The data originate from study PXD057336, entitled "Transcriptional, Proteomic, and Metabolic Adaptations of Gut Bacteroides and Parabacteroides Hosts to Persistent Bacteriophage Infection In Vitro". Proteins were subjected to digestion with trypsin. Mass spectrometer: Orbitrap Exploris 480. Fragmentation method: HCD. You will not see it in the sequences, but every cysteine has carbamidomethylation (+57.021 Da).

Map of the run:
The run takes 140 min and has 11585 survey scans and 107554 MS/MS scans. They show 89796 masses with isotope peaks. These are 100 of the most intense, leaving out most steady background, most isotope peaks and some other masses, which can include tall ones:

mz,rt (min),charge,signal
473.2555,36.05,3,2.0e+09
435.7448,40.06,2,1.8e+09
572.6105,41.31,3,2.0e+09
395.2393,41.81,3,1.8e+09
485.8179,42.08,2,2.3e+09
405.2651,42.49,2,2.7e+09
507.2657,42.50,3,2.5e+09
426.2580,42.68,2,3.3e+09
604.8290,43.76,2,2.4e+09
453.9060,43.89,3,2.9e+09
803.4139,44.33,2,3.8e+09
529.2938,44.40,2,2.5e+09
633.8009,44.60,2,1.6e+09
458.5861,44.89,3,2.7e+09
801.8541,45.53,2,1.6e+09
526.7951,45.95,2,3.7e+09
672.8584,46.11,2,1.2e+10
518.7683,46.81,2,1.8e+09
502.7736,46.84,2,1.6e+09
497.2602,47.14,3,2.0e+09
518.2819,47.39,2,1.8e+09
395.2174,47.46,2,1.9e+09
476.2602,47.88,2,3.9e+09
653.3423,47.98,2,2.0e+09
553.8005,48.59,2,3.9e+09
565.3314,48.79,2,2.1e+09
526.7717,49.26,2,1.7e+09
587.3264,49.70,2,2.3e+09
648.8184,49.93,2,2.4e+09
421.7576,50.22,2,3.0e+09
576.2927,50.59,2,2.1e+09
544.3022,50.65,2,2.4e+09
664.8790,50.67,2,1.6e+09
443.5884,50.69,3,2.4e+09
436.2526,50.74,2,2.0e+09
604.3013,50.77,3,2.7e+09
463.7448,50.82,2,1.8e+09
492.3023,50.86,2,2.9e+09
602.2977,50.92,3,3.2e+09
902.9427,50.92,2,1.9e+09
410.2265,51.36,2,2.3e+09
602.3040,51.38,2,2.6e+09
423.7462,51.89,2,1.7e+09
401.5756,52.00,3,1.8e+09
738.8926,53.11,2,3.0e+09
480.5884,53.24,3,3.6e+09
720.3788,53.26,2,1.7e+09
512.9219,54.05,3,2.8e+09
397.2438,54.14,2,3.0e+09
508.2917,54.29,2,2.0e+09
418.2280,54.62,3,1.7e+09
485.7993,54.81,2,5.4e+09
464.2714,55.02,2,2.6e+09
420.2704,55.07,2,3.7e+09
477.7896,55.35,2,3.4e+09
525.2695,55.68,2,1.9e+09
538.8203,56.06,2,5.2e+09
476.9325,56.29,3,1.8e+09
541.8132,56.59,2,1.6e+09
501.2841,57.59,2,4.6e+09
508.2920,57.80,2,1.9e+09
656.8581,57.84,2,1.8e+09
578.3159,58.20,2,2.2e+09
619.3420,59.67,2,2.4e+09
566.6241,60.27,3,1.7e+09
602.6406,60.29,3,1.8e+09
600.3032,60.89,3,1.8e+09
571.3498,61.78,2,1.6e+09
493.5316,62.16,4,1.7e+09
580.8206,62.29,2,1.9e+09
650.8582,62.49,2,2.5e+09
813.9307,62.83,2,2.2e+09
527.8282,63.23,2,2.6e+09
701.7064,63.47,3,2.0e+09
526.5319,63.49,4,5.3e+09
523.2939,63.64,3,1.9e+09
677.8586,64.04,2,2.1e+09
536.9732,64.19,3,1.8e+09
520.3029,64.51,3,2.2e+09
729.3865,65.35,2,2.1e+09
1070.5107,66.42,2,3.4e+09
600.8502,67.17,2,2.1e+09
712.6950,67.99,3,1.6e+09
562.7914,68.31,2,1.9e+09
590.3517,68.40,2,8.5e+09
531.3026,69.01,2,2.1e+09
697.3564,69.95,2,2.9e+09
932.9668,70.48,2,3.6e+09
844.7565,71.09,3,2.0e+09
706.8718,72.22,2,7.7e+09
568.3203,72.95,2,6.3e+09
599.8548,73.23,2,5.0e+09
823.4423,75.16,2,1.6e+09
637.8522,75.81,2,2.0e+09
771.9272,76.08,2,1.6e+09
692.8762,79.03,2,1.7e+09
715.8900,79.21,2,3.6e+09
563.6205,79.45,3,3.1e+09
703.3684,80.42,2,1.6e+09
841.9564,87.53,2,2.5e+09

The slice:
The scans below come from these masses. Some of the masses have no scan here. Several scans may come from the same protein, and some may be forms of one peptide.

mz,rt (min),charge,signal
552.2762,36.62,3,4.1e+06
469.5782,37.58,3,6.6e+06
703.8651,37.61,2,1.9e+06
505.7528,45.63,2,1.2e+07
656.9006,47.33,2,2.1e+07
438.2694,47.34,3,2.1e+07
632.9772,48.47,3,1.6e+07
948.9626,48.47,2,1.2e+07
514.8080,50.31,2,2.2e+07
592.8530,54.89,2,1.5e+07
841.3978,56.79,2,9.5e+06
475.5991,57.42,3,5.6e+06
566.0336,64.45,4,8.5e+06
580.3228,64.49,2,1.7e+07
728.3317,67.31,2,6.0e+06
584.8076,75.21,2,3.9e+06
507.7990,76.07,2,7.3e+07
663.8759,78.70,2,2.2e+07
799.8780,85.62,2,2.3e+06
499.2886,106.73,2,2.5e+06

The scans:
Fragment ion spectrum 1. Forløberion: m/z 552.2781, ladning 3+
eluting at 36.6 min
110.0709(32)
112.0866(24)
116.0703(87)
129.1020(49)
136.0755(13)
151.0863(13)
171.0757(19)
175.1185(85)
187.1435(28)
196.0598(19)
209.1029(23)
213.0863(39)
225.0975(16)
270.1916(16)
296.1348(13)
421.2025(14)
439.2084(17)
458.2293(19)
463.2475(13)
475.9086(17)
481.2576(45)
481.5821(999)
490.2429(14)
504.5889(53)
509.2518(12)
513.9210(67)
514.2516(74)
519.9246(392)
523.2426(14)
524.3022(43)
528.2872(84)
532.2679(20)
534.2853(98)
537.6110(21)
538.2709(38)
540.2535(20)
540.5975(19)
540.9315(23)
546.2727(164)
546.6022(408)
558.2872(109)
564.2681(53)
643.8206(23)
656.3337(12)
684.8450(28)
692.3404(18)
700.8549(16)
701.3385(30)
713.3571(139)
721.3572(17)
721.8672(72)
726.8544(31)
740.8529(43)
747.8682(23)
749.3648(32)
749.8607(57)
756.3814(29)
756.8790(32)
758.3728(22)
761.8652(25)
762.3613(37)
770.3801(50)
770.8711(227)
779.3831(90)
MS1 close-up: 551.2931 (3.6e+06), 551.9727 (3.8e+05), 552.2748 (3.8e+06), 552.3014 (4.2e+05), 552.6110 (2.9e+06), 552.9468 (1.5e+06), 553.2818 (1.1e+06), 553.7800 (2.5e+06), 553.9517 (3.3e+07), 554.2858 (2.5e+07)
Ion assignments: -
Interpretation: no peptide assigned

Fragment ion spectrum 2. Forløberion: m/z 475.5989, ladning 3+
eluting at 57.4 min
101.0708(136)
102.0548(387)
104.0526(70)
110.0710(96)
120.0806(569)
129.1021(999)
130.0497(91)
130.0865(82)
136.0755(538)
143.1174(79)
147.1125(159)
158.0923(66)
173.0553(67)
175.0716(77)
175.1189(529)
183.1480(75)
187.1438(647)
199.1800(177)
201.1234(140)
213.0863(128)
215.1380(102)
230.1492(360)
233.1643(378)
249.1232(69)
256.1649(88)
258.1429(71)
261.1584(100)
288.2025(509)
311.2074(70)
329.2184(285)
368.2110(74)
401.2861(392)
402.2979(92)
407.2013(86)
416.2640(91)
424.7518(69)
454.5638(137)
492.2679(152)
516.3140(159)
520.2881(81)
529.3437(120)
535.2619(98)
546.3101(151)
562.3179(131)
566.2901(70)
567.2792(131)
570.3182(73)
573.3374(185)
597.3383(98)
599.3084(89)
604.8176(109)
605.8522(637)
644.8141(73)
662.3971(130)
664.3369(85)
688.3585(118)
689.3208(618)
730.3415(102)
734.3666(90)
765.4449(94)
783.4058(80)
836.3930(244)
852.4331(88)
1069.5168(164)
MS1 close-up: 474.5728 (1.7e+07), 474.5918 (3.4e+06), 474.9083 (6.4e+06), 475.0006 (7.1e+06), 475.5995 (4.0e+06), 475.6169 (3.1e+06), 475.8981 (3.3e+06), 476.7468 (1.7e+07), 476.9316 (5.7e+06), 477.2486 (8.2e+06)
Ion assignments: 101.0708 [Imm-Q], 102.0548 [Imm-E], 129.1021 [y1-H2O], 130.0865 [y1-NH3], 136.0755 [Imm-Y], 147.1125 [y1], 199.1800 [a2], 258.1429 [y2-NH3], 535.2619 [y8++], 567.2792 [y4], 599.3084 [y9++], 730.3415 [y5], 1069.5168 [y8]
Interpretation: LLKPLEYYEQK via the M+1 peak, strong

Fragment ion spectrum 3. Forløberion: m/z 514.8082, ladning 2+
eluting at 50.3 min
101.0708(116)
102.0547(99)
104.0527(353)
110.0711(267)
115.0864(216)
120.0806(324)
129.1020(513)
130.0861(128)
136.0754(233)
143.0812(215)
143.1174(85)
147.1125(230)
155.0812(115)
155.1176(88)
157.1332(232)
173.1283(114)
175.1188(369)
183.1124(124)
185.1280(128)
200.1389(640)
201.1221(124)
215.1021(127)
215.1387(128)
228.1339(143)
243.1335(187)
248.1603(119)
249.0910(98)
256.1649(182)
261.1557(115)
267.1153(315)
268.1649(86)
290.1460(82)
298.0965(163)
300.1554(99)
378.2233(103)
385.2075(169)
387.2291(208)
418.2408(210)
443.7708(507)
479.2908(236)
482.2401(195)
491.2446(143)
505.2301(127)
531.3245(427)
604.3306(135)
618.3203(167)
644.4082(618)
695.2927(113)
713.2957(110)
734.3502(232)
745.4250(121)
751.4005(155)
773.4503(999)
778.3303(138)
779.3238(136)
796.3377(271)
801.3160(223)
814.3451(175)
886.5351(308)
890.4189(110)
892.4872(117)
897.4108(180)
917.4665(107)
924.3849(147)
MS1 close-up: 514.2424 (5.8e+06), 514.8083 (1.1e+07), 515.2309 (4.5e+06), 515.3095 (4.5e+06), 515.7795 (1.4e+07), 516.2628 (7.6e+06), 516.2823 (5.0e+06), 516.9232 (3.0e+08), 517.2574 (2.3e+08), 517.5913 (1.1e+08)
Ion assignments: 102.0547 [Imm-E], 115.0864 [a2], 143.0812 [b2], 175.1188 [y1], 256.1649 [b3], 290.1460 [y2], 378.2233 [y6-H2O++], 385.2075 [b4], 387.2291 [y6++], 418.2408 [y3], 443.7708 [y7++], 479.2908 [y8++], 531.3245 [y4], 644.4082 [y5], 773.4503 [y6], 886.5351 [y7]
Interpretation: AAIELLKDR, very strong

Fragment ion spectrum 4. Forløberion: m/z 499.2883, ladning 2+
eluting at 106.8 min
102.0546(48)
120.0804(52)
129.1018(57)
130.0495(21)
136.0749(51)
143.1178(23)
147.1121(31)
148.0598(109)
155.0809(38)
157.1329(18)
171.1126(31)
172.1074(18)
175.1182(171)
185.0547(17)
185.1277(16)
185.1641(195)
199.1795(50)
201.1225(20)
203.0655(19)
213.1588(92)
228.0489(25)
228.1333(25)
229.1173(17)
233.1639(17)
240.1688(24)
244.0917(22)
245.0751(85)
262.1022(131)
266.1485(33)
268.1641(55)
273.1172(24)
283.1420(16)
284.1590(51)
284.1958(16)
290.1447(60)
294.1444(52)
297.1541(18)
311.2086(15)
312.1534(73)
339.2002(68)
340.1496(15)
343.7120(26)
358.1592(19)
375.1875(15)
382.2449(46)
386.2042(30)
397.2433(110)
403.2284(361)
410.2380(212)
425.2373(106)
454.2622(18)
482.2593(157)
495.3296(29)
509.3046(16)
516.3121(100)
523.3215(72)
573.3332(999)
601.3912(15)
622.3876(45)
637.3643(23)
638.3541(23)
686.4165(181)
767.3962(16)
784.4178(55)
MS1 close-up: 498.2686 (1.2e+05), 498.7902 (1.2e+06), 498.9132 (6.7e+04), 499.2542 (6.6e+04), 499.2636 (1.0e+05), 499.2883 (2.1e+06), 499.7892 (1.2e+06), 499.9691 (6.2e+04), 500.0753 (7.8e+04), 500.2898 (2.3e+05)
Ion assignments: 143.1178 [int(IG-CO)], 171.1126 [int(IG)], 175.1182 [y1], 201.1225 [int(SI)], 229.1173 [int(LD)], 273.1172 [y2-NH3], 284.1590 [a3], 284.1958 [int(IIG)], 290.1447 [y2], 294.1444 [b3-H2O], 312.1534 [b3], 343.7120 [y6++], 386.2042 [y3-NH3], 397.2433 [a4], 403.2284 [y3], 425.2373 [b4], 454.2622 [a5], 482.2593 [b5], 516.3121 [y4], 573.3332 [y5], 686.4165 [y6]
Interpretation: [Gln->pyro-Glu]-QSIIGILDR, very strong

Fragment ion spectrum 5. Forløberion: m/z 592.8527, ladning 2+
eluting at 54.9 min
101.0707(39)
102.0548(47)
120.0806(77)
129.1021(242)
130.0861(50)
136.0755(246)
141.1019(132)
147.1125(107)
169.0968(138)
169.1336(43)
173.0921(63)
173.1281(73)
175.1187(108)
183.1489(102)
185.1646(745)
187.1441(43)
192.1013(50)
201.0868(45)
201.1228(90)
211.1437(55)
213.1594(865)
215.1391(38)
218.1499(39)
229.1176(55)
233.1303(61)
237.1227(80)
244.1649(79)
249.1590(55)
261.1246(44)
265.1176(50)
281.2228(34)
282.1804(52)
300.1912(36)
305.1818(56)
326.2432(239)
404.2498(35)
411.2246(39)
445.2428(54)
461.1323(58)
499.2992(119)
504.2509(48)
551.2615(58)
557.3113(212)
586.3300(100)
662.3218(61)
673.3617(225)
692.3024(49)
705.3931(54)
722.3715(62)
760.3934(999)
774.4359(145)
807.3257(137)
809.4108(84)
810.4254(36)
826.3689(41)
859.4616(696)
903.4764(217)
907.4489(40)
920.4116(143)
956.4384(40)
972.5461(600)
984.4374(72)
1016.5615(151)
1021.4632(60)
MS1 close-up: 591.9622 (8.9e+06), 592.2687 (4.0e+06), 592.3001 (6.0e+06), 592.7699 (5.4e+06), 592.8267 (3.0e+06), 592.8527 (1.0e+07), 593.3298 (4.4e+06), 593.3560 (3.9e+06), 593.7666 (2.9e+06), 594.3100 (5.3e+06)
Ion assignments: 101.0707 [Imm-Q], 175.1187 [y1], 185.1646 [a2], 213.1594 [b2], 300.1912 [int(IVS)], 326.2432 [b3], 499.2992 [y4], 586.3300 [y5], 673.3617 [y6], 760.3934 [y7], 859.4616 [y8], 972.5461 [y9]
Interpretation: IVIVSSSPQVR, very strong
Likely interfering peptide: APLEGDVVVSAK (2+), giving 147.1125 [y1], 169.0968 [b2], 218.1499 [y2], 282.1804 [b3], 305.1818 [y3], 404.2498 [y4], 411.2246 [b4], 774.4359 [y8], 903.4764 [y9], 1016.5615 [y10]

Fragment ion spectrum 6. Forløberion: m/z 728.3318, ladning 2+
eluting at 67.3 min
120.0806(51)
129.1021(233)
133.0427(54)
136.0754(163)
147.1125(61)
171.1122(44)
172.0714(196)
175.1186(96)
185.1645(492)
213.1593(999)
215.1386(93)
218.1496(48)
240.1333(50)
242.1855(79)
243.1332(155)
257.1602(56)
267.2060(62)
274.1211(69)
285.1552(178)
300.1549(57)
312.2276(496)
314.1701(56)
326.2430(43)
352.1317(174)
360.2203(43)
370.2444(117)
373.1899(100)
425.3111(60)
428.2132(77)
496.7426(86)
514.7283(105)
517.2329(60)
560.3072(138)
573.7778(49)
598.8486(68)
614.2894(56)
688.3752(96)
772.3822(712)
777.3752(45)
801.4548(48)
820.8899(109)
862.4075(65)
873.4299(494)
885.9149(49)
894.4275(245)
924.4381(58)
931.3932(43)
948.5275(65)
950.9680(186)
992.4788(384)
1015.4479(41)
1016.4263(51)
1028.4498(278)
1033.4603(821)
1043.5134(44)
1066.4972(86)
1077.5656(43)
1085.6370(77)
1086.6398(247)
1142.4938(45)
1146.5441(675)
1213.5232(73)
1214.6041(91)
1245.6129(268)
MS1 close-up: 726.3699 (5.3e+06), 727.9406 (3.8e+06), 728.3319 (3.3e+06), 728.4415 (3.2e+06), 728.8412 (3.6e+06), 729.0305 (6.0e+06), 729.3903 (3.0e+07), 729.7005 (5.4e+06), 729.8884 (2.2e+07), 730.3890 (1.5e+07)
Ion assignments: 120.0806 [Imm-F], 136.0754 [Imm-Y], 175.1186 [y1], 215.1386 [a2], 243.1332 [b2], 314.1701 [b3], 428.2132 [b4], 514.7283 [y8++], 931.3932 [y7], 1028.4498 [y8], 1142.4938 [y9], 1213.5232 [y10]
Interpretation: LEANPGEEYMFR, strong
Likely interfering peptide: GNILFSSHDHEFIQTVANR (3+), giving 172.0714 [b2], 285.1552 [b3], 688.3752 [y6], 801.4548 [y7], 948.5275 [y8], 1077.5656 [y9]

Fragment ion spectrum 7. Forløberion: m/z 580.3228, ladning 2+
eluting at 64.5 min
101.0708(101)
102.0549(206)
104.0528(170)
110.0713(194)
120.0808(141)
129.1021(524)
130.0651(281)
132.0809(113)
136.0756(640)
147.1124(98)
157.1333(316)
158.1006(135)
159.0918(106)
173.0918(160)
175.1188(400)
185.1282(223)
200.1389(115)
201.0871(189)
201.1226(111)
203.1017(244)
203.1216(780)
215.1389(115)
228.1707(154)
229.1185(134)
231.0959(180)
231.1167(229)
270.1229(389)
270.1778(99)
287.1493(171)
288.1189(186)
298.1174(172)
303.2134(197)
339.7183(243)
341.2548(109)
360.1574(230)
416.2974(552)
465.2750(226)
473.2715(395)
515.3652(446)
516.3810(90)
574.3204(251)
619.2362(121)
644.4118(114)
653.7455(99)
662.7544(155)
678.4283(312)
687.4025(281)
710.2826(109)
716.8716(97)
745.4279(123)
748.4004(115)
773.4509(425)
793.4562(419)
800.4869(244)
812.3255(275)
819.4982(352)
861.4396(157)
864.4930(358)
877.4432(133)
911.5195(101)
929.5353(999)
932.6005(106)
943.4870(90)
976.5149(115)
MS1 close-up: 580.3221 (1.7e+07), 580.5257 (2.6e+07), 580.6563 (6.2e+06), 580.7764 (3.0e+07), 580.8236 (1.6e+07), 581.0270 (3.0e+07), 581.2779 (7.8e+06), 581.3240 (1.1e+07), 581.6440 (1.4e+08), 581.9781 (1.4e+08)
Ion assignments: 102.0549 [Imm-E], 104.0528 [Imm-M], 129.1021 [y1-H2O], 147.1124 [y1], 203.1216 [a2], 231.1167 [b2], 360.1574 [b3], 465.2750 [y9++], 473.2715 [y5], 574.3204 [y6], 687.4025 [y7], 800.4869 [y8], 911.5195 [y9-H2O], 929.5353 [y9]
Interpretation: MVELLTPAGTK, very strong
Likely interfering peptide: QWAEENEHACSLADYVIKR (4+), giving 175.1188 [y1], 303.2134 [y2], 416.2974 [y3], 515.3652 [y4], 678.4283 [y5], 793.4562 [y6], 864.4930 [y7]

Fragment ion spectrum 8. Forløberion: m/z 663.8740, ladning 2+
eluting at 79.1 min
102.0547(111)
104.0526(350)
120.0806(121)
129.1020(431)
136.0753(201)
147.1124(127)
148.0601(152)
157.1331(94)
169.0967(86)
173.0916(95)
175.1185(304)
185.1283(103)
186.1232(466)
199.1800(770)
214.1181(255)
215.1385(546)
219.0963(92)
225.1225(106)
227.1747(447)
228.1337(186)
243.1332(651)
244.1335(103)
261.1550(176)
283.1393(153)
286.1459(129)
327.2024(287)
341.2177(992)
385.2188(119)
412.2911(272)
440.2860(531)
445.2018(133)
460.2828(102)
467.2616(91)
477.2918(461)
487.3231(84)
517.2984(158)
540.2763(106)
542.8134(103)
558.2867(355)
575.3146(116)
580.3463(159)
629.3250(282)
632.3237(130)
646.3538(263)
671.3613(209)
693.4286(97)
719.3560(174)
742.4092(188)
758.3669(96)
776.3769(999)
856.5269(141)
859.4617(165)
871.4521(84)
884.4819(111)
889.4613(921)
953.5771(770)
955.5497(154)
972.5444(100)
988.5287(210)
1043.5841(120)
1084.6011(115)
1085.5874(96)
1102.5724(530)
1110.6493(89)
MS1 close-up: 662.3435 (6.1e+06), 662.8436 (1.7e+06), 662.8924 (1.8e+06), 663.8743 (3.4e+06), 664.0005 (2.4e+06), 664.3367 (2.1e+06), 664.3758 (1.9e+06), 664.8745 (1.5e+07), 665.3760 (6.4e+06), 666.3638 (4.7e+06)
Ion assignments: 102.0547 [a1], 104.0526 [Imm-M], 129.1020 [y1-H2O], 147.1124 [y1], 215.1385 [a2], 225.1225 [b2-H2O], 243.1332 [b2], 261.1550 [y2], 283.1393 [int(PGQ)], 467.2616 [int(PGQAL)], 477.2918 [y9++], 487.3231 [y4], 542.8134 [y10++], 580.3463 [int(PGQALL)], 856.5269 [y8], 953.5771 [y9]
Interpretation: ELMPGQALLINK, very strong
Likely interfering peptide: IINVLGSDGKLAE (2+), giving 148.0601 [y1], 219.0963 [y2], 227.1747 [b2], 341.2177 [b3], 440.2860 [b4], 517.2984 [y5], 632.3237 [y6], 719.3560 [y7], 776.3769 [y8], 889.4613 [y9], 988.5287 [y10], 1102.5724 [y11], 1110.6493 [b11]

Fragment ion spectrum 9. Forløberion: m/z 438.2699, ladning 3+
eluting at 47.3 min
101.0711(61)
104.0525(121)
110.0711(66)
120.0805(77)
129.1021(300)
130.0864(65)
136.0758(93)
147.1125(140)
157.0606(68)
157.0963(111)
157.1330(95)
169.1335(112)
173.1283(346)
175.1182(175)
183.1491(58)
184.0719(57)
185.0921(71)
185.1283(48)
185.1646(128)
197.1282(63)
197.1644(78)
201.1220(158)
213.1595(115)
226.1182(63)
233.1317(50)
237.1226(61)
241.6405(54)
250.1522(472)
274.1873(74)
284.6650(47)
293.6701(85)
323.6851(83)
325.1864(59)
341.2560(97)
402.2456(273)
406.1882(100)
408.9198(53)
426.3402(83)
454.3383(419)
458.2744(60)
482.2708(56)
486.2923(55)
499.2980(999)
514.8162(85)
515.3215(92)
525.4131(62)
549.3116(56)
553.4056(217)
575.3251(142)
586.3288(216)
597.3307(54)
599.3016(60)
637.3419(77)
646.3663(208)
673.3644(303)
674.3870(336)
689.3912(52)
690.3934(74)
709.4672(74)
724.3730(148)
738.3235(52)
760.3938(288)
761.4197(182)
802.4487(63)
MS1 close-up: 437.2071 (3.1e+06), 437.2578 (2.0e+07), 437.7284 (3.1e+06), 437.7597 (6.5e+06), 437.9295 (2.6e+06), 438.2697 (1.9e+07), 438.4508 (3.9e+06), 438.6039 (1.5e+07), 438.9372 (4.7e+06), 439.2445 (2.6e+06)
Against scan 5, this peptide measures about 128.10 Da heavier. Shared peaks include that scan's y1, y4, y5, y6 and y7. Moved by the same mass: scan 5's b2 to 341.2560 (b3 here), b3 to 454.3383 (b4 here).
Ion assignments: 101.0711 [Imm-Q], 157.0963 [int(SP-CO)], 175.1182 [y1], 185.0921 [int(SP)], 185.1646 [int(IV-CO)], 213.1595 [int(IV)], 226.1182 [int(PQ)], 241.6405 [y4-NH3++], 250.1522 [y4++], 274.1873 [y2], 284.6650 [y5-H2O++], 293.6701 [y5++], 325.1864 [int(PQV)], 341.2560 [b3], 402.2456 [y3], 426.3402 [a4], 454.3383 [b4], 482.2708 [y4-NH3], 499.2980 [y4], 525.4131 [a5], 553.4056 [b5], 586.3288 [y5], 673.3644 [y6], 709.4672 [b7-H2O], 760.3938 [y7]
Interpretation: KIVIVSSSPQVR, very strong

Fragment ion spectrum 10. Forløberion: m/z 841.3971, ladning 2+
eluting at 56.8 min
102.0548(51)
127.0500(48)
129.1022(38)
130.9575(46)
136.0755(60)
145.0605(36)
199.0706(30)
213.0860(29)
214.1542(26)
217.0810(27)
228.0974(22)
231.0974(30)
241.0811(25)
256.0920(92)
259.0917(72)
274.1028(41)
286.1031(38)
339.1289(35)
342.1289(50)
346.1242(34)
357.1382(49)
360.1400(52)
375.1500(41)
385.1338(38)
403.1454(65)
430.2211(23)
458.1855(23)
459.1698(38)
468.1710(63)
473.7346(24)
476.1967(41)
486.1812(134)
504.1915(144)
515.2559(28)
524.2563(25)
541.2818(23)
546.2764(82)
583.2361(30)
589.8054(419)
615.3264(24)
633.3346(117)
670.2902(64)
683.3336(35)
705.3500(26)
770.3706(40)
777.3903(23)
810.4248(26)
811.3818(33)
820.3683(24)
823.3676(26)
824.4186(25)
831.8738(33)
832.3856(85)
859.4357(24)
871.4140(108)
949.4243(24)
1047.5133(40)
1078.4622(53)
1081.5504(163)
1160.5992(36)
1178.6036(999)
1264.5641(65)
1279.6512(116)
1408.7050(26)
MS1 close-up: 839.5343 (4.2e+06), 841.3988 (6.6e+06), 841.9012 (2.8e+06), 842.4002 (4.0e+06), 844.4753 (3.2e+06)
Ion assignments: 102.0548 [Imm-E], 127.0500 [b2-H2O], 145.0605 [b2], 199.0706 [int(SE-H2O)], 213.0860 [int(ET-H2O)], 217.0810 [int(SE)], 231.0974 [int(ET)], 241.0811 [int(EE-H2O)], 256.0920 [b3-H2O], 259.0917 [int(EE)], 274.1028 [b3], 342.1289 [int(EET-H2O)], 346.1242 [int(SEE)], 360.1400 [int(EET)], 375.1500 [a4], 385.1338 [b4-H2O], 403.1454 [b4], 476.1967 [a5], 486.1812 [b5-H2O], 504.1915 [b5], 541.2818 [y10++], 546.2764 [y5], 583.2361 [b6-H2O], 589.8054 [y11++], 633.3346 [int(PPITSH)], 683.3336 [y6], 770.3706 [y7], 811.3818 [b8], 832.3856 [precursor-H2O++], 871.4140 [y8], 1081.5504 [y10], 1160.5992 [y11-H2O], 1178.6036 [y11], 1279.6512 [y12], 1408.7050 [y13]
Interpretation: GSEETPPITSHPESTI, very strong

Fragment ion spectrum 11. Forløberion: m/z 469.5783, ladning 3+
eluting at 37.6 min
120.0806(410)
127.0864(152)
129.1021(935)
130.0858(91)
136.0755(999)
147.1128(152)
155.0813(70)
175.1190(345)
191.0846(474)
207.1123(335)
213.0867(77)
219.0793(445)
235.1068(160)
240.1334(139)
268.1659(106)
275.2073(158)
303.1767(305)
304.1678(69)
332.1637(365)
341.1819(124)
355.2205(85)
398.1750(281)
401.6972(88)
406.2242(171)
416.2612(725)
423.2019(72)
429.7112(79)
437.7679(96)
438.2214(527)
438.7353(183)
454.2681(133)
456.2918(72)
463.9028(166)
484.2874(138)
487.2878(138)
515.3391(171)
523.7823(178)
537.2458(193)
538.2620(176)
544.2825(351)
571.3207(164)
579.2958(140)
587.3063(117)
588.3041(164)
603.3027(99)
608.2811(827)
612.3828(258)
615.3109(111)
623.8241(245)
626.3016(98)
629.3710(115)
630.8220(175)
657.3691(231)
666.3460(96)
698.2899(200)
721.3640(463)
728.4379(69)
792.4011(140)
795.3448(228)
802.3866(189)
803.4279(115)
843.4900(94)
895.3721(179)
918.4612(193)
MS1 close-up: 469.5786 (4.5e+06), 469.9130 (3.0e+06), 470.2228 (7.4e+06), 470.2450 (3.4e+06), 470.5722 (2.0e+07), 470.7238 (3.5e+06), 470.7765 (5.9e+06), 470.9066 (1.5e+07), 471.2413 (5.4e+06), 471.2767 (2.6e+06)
Ion assignments: 120.0806 [b2-NH3++], 175.1190 [y1], 355.2205 [b6++], 398.1750 [y6++], 456.2918 [a4], 463.9028 [precursor-NH3+++], 484.2874 [b4], 538.2620 [y4], 612.3828 [b5], 698.2899 [y5], 795.3448 [y6]
Interpretation: VREVKPCSFER, very strong
Likely interfering peptide: M[Oxidation]AIANTM[Oxidation]R (2+), giving 219.0793 [b2], 332.1637 [b3], 423.2019 [y3], 537.2458 [y4], 608.2811 [y5], 721.3640 [y6], 792.4011 [y7]

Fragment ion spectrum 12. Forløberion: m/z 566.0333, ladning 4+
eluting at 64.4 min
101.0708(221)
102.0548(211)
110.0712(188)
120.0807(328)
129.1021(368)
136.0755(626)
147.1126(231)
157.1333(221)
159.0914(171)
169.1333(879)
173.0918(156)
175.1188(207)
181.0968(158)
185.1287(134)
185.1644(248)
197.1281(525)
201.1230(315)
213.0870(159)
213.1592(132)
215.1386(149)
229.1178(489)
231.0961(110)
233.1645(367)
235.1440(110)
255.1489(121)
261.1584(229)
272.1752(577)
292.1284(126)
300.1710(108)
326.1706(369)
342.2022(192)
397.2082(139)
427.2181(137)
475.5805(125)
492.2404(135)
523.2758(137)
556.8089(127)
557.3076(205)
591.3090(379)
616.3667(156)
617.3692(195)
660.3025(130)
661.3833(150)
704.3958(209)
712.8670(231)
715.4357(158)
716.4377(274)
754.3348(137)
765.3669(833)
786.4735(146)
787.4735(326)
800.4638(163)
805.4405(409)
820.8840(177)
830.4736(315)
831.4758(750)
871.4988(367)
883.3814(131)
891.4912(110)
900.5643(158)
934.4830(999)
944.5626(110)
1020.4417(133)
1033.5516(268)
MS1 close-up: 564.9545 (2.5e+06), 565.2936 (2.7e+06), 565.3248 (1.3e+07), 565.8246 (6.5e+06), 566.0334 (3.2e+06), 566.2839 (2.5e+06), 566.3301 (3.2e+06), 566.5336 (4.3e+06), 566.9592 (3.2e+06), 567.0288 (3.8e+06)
Ion assignments: 101.0708 [Imm-Q], 102.0548 [Imm-E], 110.0712 [Imm-H], 136.0755 [Imm-Y], 175.1188 [y1], 201.1230 [a2], 229.1178 [b2], 342.2022 [b3], 397.2082 [int(PLEG)], 523.2758 [y4], 660.3025 [y11++], 754.3348 [y6], 765.3669 [y13++], 820.8840 [y14-NH3++], 883.3814 [y7], 1020.4417 [y8]
Interpretation: VEIVYQPLEGLHEACPNHR, very strong

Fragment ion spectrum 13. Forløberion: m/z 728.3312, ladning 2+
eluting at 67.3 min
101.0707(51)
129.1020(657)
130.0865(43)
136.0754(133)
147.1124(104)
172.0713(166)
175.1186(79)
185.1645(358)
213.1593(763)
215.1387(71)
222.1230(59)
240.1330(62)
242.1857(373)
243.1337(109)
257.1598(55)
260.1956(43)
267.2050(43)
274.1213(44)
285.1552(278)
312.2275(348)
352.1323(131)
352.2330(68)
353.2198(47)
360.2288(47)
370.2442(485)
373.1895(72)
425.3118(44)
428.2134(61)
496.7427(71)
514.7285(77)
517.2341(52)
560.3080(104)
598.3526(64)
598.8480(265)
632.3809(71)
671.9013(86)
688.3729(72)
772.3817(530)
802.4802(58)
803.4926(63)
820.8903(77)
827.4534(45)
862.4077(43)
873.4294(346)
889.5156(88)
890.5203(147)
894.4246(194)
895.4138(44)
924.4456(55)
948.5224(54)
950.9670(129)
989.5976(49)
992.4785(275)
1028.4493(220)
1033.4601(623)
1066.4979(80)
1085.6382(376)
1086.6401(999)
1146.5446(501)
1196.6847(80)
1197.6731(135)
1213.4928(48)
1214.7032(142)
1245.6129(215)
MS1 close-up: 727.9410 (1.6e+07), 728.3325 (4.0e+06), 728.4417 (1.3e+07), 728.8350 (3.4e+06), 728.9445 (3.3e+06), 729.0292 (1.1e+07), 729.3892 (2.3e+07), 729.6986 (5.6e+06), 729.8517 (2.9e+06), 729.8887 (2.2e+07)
Same precursor as scan 6 and at about the same time. Recurring here: scan 6's b2, b4, y1, y8 and y8++.
Ion assignments: 136.0754 [Imm-Y], 175.1186 [y1], 215.1387 [a2], 243.1337 [b2], 428.2134 [b4], 514.7285 [y8++], 1028.4493 [y8]
Interpretation: LEANPGEEYMFR, strong

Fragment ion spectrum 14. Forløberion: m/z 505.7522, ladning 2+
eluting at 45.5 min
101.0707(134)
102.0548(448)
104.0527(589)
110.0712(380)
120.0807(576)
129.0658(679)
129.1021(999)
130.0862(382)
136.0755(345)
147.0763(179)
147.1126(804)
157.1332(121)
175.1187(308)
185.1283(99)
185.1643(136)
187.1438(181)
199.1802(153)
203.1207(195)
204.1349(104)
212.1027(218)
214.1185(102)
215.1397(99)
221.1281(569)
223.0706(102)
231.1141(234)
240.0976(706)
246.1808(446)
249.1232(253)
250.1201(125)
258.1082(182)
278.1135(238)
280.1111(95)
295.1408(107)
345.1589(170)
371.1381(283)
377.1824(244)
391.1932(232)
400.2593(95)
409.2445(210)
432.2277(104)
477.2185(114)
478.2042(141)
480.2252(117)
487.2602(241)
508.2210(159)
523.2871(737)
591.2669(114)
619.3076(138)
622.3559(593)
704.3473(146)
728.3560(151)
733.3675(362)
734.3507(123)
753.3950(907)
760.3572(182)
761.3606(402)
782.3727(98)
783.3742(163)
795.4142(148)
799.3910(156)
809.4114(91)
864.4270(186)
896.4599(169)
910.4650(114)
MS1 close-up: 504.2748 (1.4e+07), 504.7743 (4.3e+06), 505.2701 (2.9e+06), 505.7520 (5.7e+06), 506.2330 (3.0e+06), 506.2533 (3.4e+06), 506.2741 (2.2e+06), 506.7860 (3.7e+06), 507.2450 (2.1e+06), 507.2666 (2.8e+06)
Ion assignments: 101.0707 [Imm-Q], 102.0548 [a1], 104.0527 [Imm-M], 129.1021 [y1-H2O], 130.0862 [y1-NH3], 136.0755 [Imm-Y], 147.1126 [y1], 240.0976 [b2-H2O], 246.1808 [y2], 258.1082 [b2], 345.1589 [int(MVN)], 371.1381 [b3-H2O], 377.1824 [int(VNY)], 409.2445 [y3], 508.2210 [int(MVNY)], 523.2871 [y4], 622.3559 [y5], 753.3950 [y6], 864.4270 [y7-NH3]
Interpretation: EQMVNYVK, very strong

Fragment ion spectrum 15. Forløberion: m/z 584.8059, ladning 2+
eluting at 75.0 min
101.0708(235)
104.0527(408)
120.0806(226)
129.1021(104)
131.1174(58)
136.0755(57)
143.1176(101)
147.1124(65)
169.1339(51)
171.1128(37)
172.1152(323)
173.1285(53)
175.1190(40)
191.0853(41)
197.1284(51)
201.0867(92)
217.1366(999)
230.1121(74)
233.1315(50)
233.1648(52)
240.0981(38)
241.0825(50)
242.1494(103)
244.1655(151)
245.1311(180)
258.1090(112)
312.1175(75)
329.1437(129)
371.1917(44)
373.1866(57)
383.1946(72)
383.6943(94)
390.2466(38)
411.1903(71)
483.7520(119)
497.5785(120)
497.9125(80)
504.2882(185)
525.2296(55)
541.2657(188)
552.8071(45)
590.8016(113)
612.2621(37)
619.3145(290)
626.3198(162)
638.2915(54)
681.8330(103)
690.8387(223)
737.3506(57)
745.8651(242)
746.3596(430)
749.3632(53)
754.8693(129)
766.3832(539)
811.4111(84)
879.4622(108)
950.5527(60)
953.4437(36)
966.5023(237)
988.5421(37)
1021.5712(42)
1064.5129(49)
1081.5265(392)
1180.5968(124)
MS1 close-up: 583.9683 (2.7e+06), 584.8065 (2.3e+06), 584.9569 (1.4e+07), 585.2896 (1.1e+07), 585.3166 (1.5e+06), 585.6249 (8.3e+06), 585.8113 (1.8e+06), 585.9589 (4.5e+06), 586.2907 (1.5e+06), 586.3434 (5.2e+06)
Ion assignments: -
Interpretation: no confident match
Seems to contain ions of: MLQEAVDSLFDNSRK (3+), giving 147.1124 [y1], 245.1311 [b2], 390.2466 [y3], 504.2882 [y4], 619.3145 [y5], 766.3832 [y6], 879.4622 [y7], 966.5023 [y8], 1081.5265 [y9], 1180.5968 [y10]

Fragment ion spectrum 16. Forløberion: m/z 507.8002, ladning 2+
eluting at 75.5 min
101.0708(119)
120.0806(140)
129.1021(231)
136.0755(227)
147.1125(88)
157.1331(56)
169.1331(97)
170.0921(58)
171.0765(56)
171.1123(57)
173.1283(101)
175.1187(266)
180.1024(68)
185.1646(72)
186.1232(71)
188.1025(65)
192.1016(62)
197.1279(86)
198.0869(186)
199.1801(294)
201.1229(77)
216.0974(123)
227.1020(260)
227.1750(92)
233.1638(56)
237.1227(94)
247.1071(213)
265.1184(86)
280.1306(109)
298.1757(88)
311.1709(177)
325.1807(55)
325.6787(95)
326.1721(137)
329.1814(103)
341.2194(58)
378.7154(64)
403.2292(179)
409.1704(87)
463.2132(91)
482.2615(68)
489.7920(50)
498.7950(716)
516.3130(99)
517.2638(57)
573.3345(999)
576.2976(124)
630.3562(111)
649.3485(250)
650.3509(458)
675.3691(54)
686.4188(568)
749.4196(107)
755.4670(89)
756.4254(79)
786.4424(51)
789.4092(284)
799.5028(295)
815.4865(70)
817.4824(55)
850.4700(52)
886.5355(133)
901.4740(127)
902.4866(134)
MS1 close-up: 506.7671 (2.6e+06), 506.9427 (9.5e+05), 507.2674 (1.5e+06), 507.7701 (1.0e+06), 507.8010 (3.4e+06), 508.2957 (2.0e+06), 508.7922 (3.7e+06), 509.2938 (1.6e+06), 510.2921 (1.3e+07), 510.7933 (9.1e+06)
Relative to scan 4, the neutral mass is about 17.02 Da heavier. Shared peaks include scan 4's y1, y3, y4, y5 and y6. Shifted by that mass: that scan's b3 to 329.1814.
Ion assignments: 101.0708 [a1], 171.1123 [int(IG)], 173.1283 [int(SI-CO)], 175.1187 [y1], 188.1025 [a2], 198.0869 [b2-H2O], 199.1801 [int(II-CO)], 201.1229 [int(SI)], 216.0974 [b2], 227.1750 [int(II)], 311.1709 [b3-H2O], 329.1814 [b3], 403.2292 [y3], 482.2615 [b5-NH3], 498.7950 [precursor-H2O++], 516.3130 [y4], 573.3345 [y5], 686.4188 [y6], 799.5028 [y7], 886.5355 [y8]
Interpretation: QSIIGILDR, very strong

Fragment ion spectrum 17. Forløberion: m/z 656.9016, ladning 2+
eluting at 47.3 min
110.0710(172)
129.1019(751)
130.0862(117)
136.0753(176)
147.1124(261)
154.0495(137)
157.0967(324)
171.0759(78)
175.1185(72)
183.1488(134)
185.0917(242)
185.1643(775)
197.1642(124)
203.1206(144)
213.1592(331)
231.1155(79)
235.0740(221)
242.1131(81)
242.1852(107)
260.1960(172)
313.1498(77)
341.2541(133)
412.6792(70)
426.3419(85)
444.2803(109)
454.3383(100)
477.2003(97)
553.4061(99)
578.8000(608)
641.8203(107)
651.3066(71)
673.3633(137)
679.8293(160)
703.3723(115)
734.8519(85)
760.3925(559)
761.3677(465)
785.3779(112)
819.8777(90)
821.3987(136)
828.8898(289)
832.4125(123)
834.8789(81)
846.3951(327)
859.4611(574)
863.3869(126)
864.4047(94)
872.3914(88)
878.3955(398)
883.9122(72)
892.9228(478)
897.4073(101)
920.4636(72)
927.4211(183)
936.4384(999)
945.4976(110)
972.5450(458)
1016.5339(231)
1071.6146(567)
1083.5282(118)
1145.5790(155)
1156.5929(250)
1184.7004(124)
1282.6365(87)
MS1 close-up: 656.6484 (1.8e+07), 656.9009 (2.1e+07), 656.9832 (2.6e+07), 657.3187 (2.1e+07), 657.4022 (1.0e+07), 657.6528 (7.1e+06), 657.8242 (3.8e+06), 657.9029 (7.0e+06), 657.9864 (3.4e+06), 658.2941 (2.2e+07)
The same neutral mass as scan 9, in a different charge state and at about the same time. Recurring here: scan 9's b3, b4, b5, y1, y6 and y7.
Ion assignments: 175.1185 [y1], 242.1852 [b2], 313.1498 [int(SPQ)], 341.2541 [b3], 426.3419 [a4], 454.3383 [b4], 553.4061 [b5], 673.3633 [y6], 760.3925 [y7], 859.4611 [y8], 972.5450 [y9], 1071.6146 [y10], 1184.7004 [y11]
Interpretation: KIVIVSSSPQVR, very strong

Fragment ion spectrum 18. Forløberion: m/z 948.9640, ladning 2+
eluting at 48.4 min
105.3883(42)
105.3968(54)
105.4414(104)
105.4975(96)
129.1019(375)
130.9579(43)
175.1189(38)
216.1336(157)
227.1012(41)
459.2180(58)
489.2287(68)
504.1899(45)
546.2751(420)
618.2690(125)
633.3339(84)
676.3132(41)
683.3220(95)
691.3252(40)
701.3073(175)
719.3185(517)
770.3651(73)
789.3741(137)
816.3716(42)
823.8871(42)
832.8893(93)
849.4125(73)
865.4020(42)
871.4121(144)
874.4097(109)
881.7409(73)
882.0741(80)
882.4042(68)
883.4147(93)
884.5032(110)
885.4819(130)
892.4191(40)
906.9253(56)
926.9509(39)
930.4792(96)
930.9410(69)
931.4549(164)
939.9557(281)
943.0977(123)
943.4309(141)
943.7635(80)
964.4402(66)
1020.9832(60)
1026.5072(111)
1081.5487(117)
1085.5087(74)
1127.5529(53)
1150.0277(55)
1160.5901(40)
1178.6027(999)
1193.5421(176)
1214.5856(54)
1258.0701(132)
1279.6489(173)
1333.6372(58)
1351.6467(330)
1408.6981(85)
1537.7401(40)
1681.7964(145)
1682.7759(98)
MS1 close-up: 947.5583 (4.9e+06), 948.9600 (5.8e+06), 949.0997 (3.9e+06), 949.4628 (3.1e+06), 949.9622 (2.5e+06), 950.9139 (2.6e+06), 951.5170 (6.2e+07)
Against scan 10, the neutral mass is about 215.13 Da heavier. The peaks in common include that scan's y5, y7, y8, y10, y11, y12 and y13. Shifted by that mass: that scan's b3 to 489.2287 (b5 here), b4 to 618.2690 (b6 here), b5 to 719.3185 (b7 here), b8 to 1026.5072 (b10 here).
Ion assignments: 216.1336 [b2], 227.1012 [int(PE)], 489.2287 [b5], 546.2751 [y5], 618.2690 [b6], 633.3339 [int(PPITSH)], 691.3252 [a7], 701.3073 [b7-H2O], 719.3185 [b7], 770.3651 [y7], 789.3741 [b15++], 816.3716 [b8], 823.8871 [b16-H2O++], 832.8893 [b16++], 871.4121 [y8], 874.4097 [b17-H2O++], 883.4147 [b17++], 939.9557 [precursor-H2O++], 1026.5072 [b10], 1081.5487 [y10], 1127.5529 [b11], 1160.5901 [y11-H2O], 1178.6027 [y11], 1214.5856 [b12], 1279.6489 [y12], 1333.6372 [b13-H2O], 1351.6467 [b13], 1408.6981 [y13], 1537.7401 [y14], 1681.7964 [y16]
Interpretation: SKGSEETPPITSHPESTI, very strong

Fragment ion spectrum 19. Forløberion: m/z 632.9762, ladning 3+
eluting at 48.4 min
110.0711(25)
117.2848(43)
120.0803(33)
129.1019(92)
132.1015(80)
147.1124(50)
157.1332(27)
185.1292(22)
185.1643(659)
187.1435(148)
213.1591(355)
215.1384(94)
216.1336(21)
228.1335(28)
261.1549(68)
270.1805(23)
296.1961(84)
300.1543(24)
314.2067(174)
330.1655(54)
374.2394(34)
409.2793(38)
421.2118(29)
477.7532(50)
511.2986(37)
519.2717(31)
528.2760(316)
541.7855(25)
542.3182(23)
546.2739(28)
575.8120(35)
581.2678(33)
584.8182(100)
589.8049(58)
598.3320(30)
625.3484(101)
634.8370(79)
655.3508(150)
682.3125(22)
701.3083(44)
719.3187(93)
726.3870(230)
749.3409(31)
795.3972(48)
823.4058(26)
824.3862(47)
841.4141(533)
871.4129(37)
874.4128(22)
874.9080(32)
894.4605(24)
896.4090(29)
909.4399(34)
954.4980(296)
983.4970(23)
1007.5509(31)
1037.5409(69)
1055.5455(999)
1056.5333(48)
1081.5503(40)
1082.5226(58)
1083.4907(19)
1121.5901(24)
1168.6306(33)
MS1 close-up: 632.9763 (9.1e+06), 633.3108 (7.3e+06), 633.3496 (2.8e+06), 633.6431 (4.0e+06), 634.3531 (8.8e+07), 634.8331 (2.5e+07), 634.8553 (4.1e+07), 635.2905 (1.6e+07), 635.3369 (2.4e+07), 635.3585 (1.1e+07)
The same neutral mass as scan 18, in a different charge state and at about the same time. Recurring here: that scan's b2, b7, y5, y8 and y10.
Ion assignments: 110.0711 [Imm-H], 132.1015 [y1], 215.1384 [y2-H2O], 216.1336 [b2], 546.2739 [y5], 589.8049 [y11++], 701.3083 [b7-H2O], 719.3187 [b7], 871.4129 [y8], 874.4128 [b17-H2O++], 874.9080 [b17-NH3++], 1081.5503 [y10]
Interpretation: SKGSEETPPITSHPESTI, strong

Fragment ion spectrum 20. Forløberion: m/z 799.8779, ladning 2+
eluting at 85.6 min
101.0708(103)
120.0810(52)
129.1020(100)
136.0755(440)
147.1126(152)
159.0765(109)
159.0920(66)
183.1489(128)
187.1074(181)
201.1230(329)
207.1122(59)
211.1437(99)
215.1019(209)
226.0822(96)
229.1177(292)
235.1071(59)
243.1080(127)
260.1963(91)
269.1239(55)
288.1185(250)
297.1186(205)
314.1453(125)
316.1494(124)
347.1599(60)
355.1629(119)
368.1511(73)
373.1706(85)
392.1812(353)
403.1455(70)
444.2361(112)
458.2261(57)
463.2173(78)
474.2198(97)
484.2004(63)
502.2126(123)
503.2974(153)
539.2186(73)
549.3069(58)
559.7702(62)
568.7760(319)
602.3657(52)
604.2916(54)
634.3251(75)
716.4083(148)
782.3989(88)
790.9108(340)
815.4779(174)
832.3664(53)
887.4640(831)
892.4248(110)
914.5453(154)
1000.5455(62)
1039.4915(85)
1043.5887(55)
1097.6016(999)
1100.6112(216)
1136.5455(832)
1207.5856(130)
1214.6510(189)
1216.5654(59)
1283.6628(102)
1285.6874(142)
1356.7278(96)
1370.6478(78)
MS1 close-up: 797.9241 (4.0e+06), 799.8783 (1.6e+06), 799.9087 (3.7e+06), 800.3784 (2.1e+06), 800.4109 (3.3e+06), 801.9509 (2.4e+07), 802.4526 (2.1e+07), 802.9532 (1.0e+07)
Ion assignments: 120.0810 [Imm-F], 129.1020 [y1-H2O], 136.0755 [Imm-Y], 147.1126 [y1], 201.1230 [a2], 229.1177 [b2], 392.1812 [b3], 463.2173 [b4], 559.7702 [y10-H2O++], 568.7760 [y10++], 604.2916 [y11++], 892.4248 [y8], 1039.4915 [y9], 1136.5455 [y10], 1207.5856 [y11], 1370.6478 [y12]
Interpretation: DIYAPFTDEEISAK, strong
Likely interfering peptide: DVTGEPLPGVNIMEK (2+), giving 215.1019 [b2], 316.1494 [b3], 373.1706 [b4], 502.2126 [b5], 634.3251 [y5], 887.4640 [y8], 1000.5455 [y9], 1097.6016 [y10], 1283.6628 [y12]

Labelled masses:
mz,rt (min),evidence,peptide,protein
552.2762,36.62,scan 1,unassigned,-
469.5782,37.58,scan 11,VREVKPCSFER,Amidophosphoribosyltransferase (A0A4Q5HF99)
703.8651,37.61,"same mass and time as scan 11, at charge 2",VREVKPCSFER,Amidophosphoribosyltransferase (A0A4Q5HF99)
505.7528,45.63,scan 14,EQMVNYVK,Amidophosphoribosyltransferase (A0A4Q5HF99)
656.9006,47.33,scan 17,KIVIVSSSPQVR,Amidophosphoribosyltransferase (A0A4Q5HF99)
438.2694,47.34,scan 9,KIVIVSSSPQVR,Amidophosphoribosyltransferase (A0A4Q5HF99)
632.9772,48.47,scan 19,SKGSEETPPITSHPESTI,Dehydrogenase (A0A415N565)
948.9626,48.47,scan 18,SKGSEETPPITSHPESTI,Dehydrogenase (A0A415N565)
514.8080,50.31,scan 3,AAIELLKDR,Amidophosphoribosyltransferase (A0A4Q5HF99)
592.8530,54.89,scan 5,IVIVSSSPQVR,Amidophosphoribosyltransferase (A0A4Q5HF99)
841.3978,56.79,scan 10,GSEETPPITSHPESTI,Dehydrogenase (A0A415N565)
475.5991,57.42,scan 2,LLKPLEYYEQK via the M+1 peak,Amidophosphoribosyltransferase (A0A4Q5HF99)
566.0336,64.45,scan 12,VEIVYQPLEGLHEACPNHR,Amidophosphoribosyltransferase (A0A4Q5HF99)
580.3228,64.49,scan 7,MVELLTPAGTK,Amidophosphoribosyltransferase (A0A4Q5HF99)
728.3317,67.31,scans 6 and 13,LEANPGEEYMFR,Amidophosphoribosyltransferase (A0A4Q5HF99)
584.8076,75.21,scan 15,unassigned,-
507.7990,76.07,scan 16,QSIIGILDR,Amidophosphoribosyltransferase (A0A4Q5HF99)
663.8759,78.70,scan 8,ELMPGQALLINK,Amidophosphoribosyltransferase (A0A4Q5HF99)
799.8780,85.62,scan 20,DIYAPFTDEEISAK,Amidophosphoribosyltransferase (A0A4Q5HF99)
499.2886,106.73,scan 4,[Gln->pyro-Glu]-QSIIGILDR,Amidophosphoribosyltransferase (A0A4Q5HF99)

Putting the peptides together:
- Scans 2, 3, 4, 5, 6, 7, 8, 9, 11, 12, 13, 14, 16, 17 and 20: 12 peptides of Amidophosphoribosyltransferase (EAJ06_12060, A0A4Q5HF99, Bacteroides intestinalis). These scans cover residues 15-25, 58-69, 287-298, 310-320, 468-476, 481-492, 512-520, 542-574 and 577-595 of its 627 residues.
- Scans 10, 18 and 19: 2 peptides of Dehydrogenase (DWZ32_14335, A0A415N565, Bacteroides intestinalis). These scans cover residues 42-59 of its 59 residues.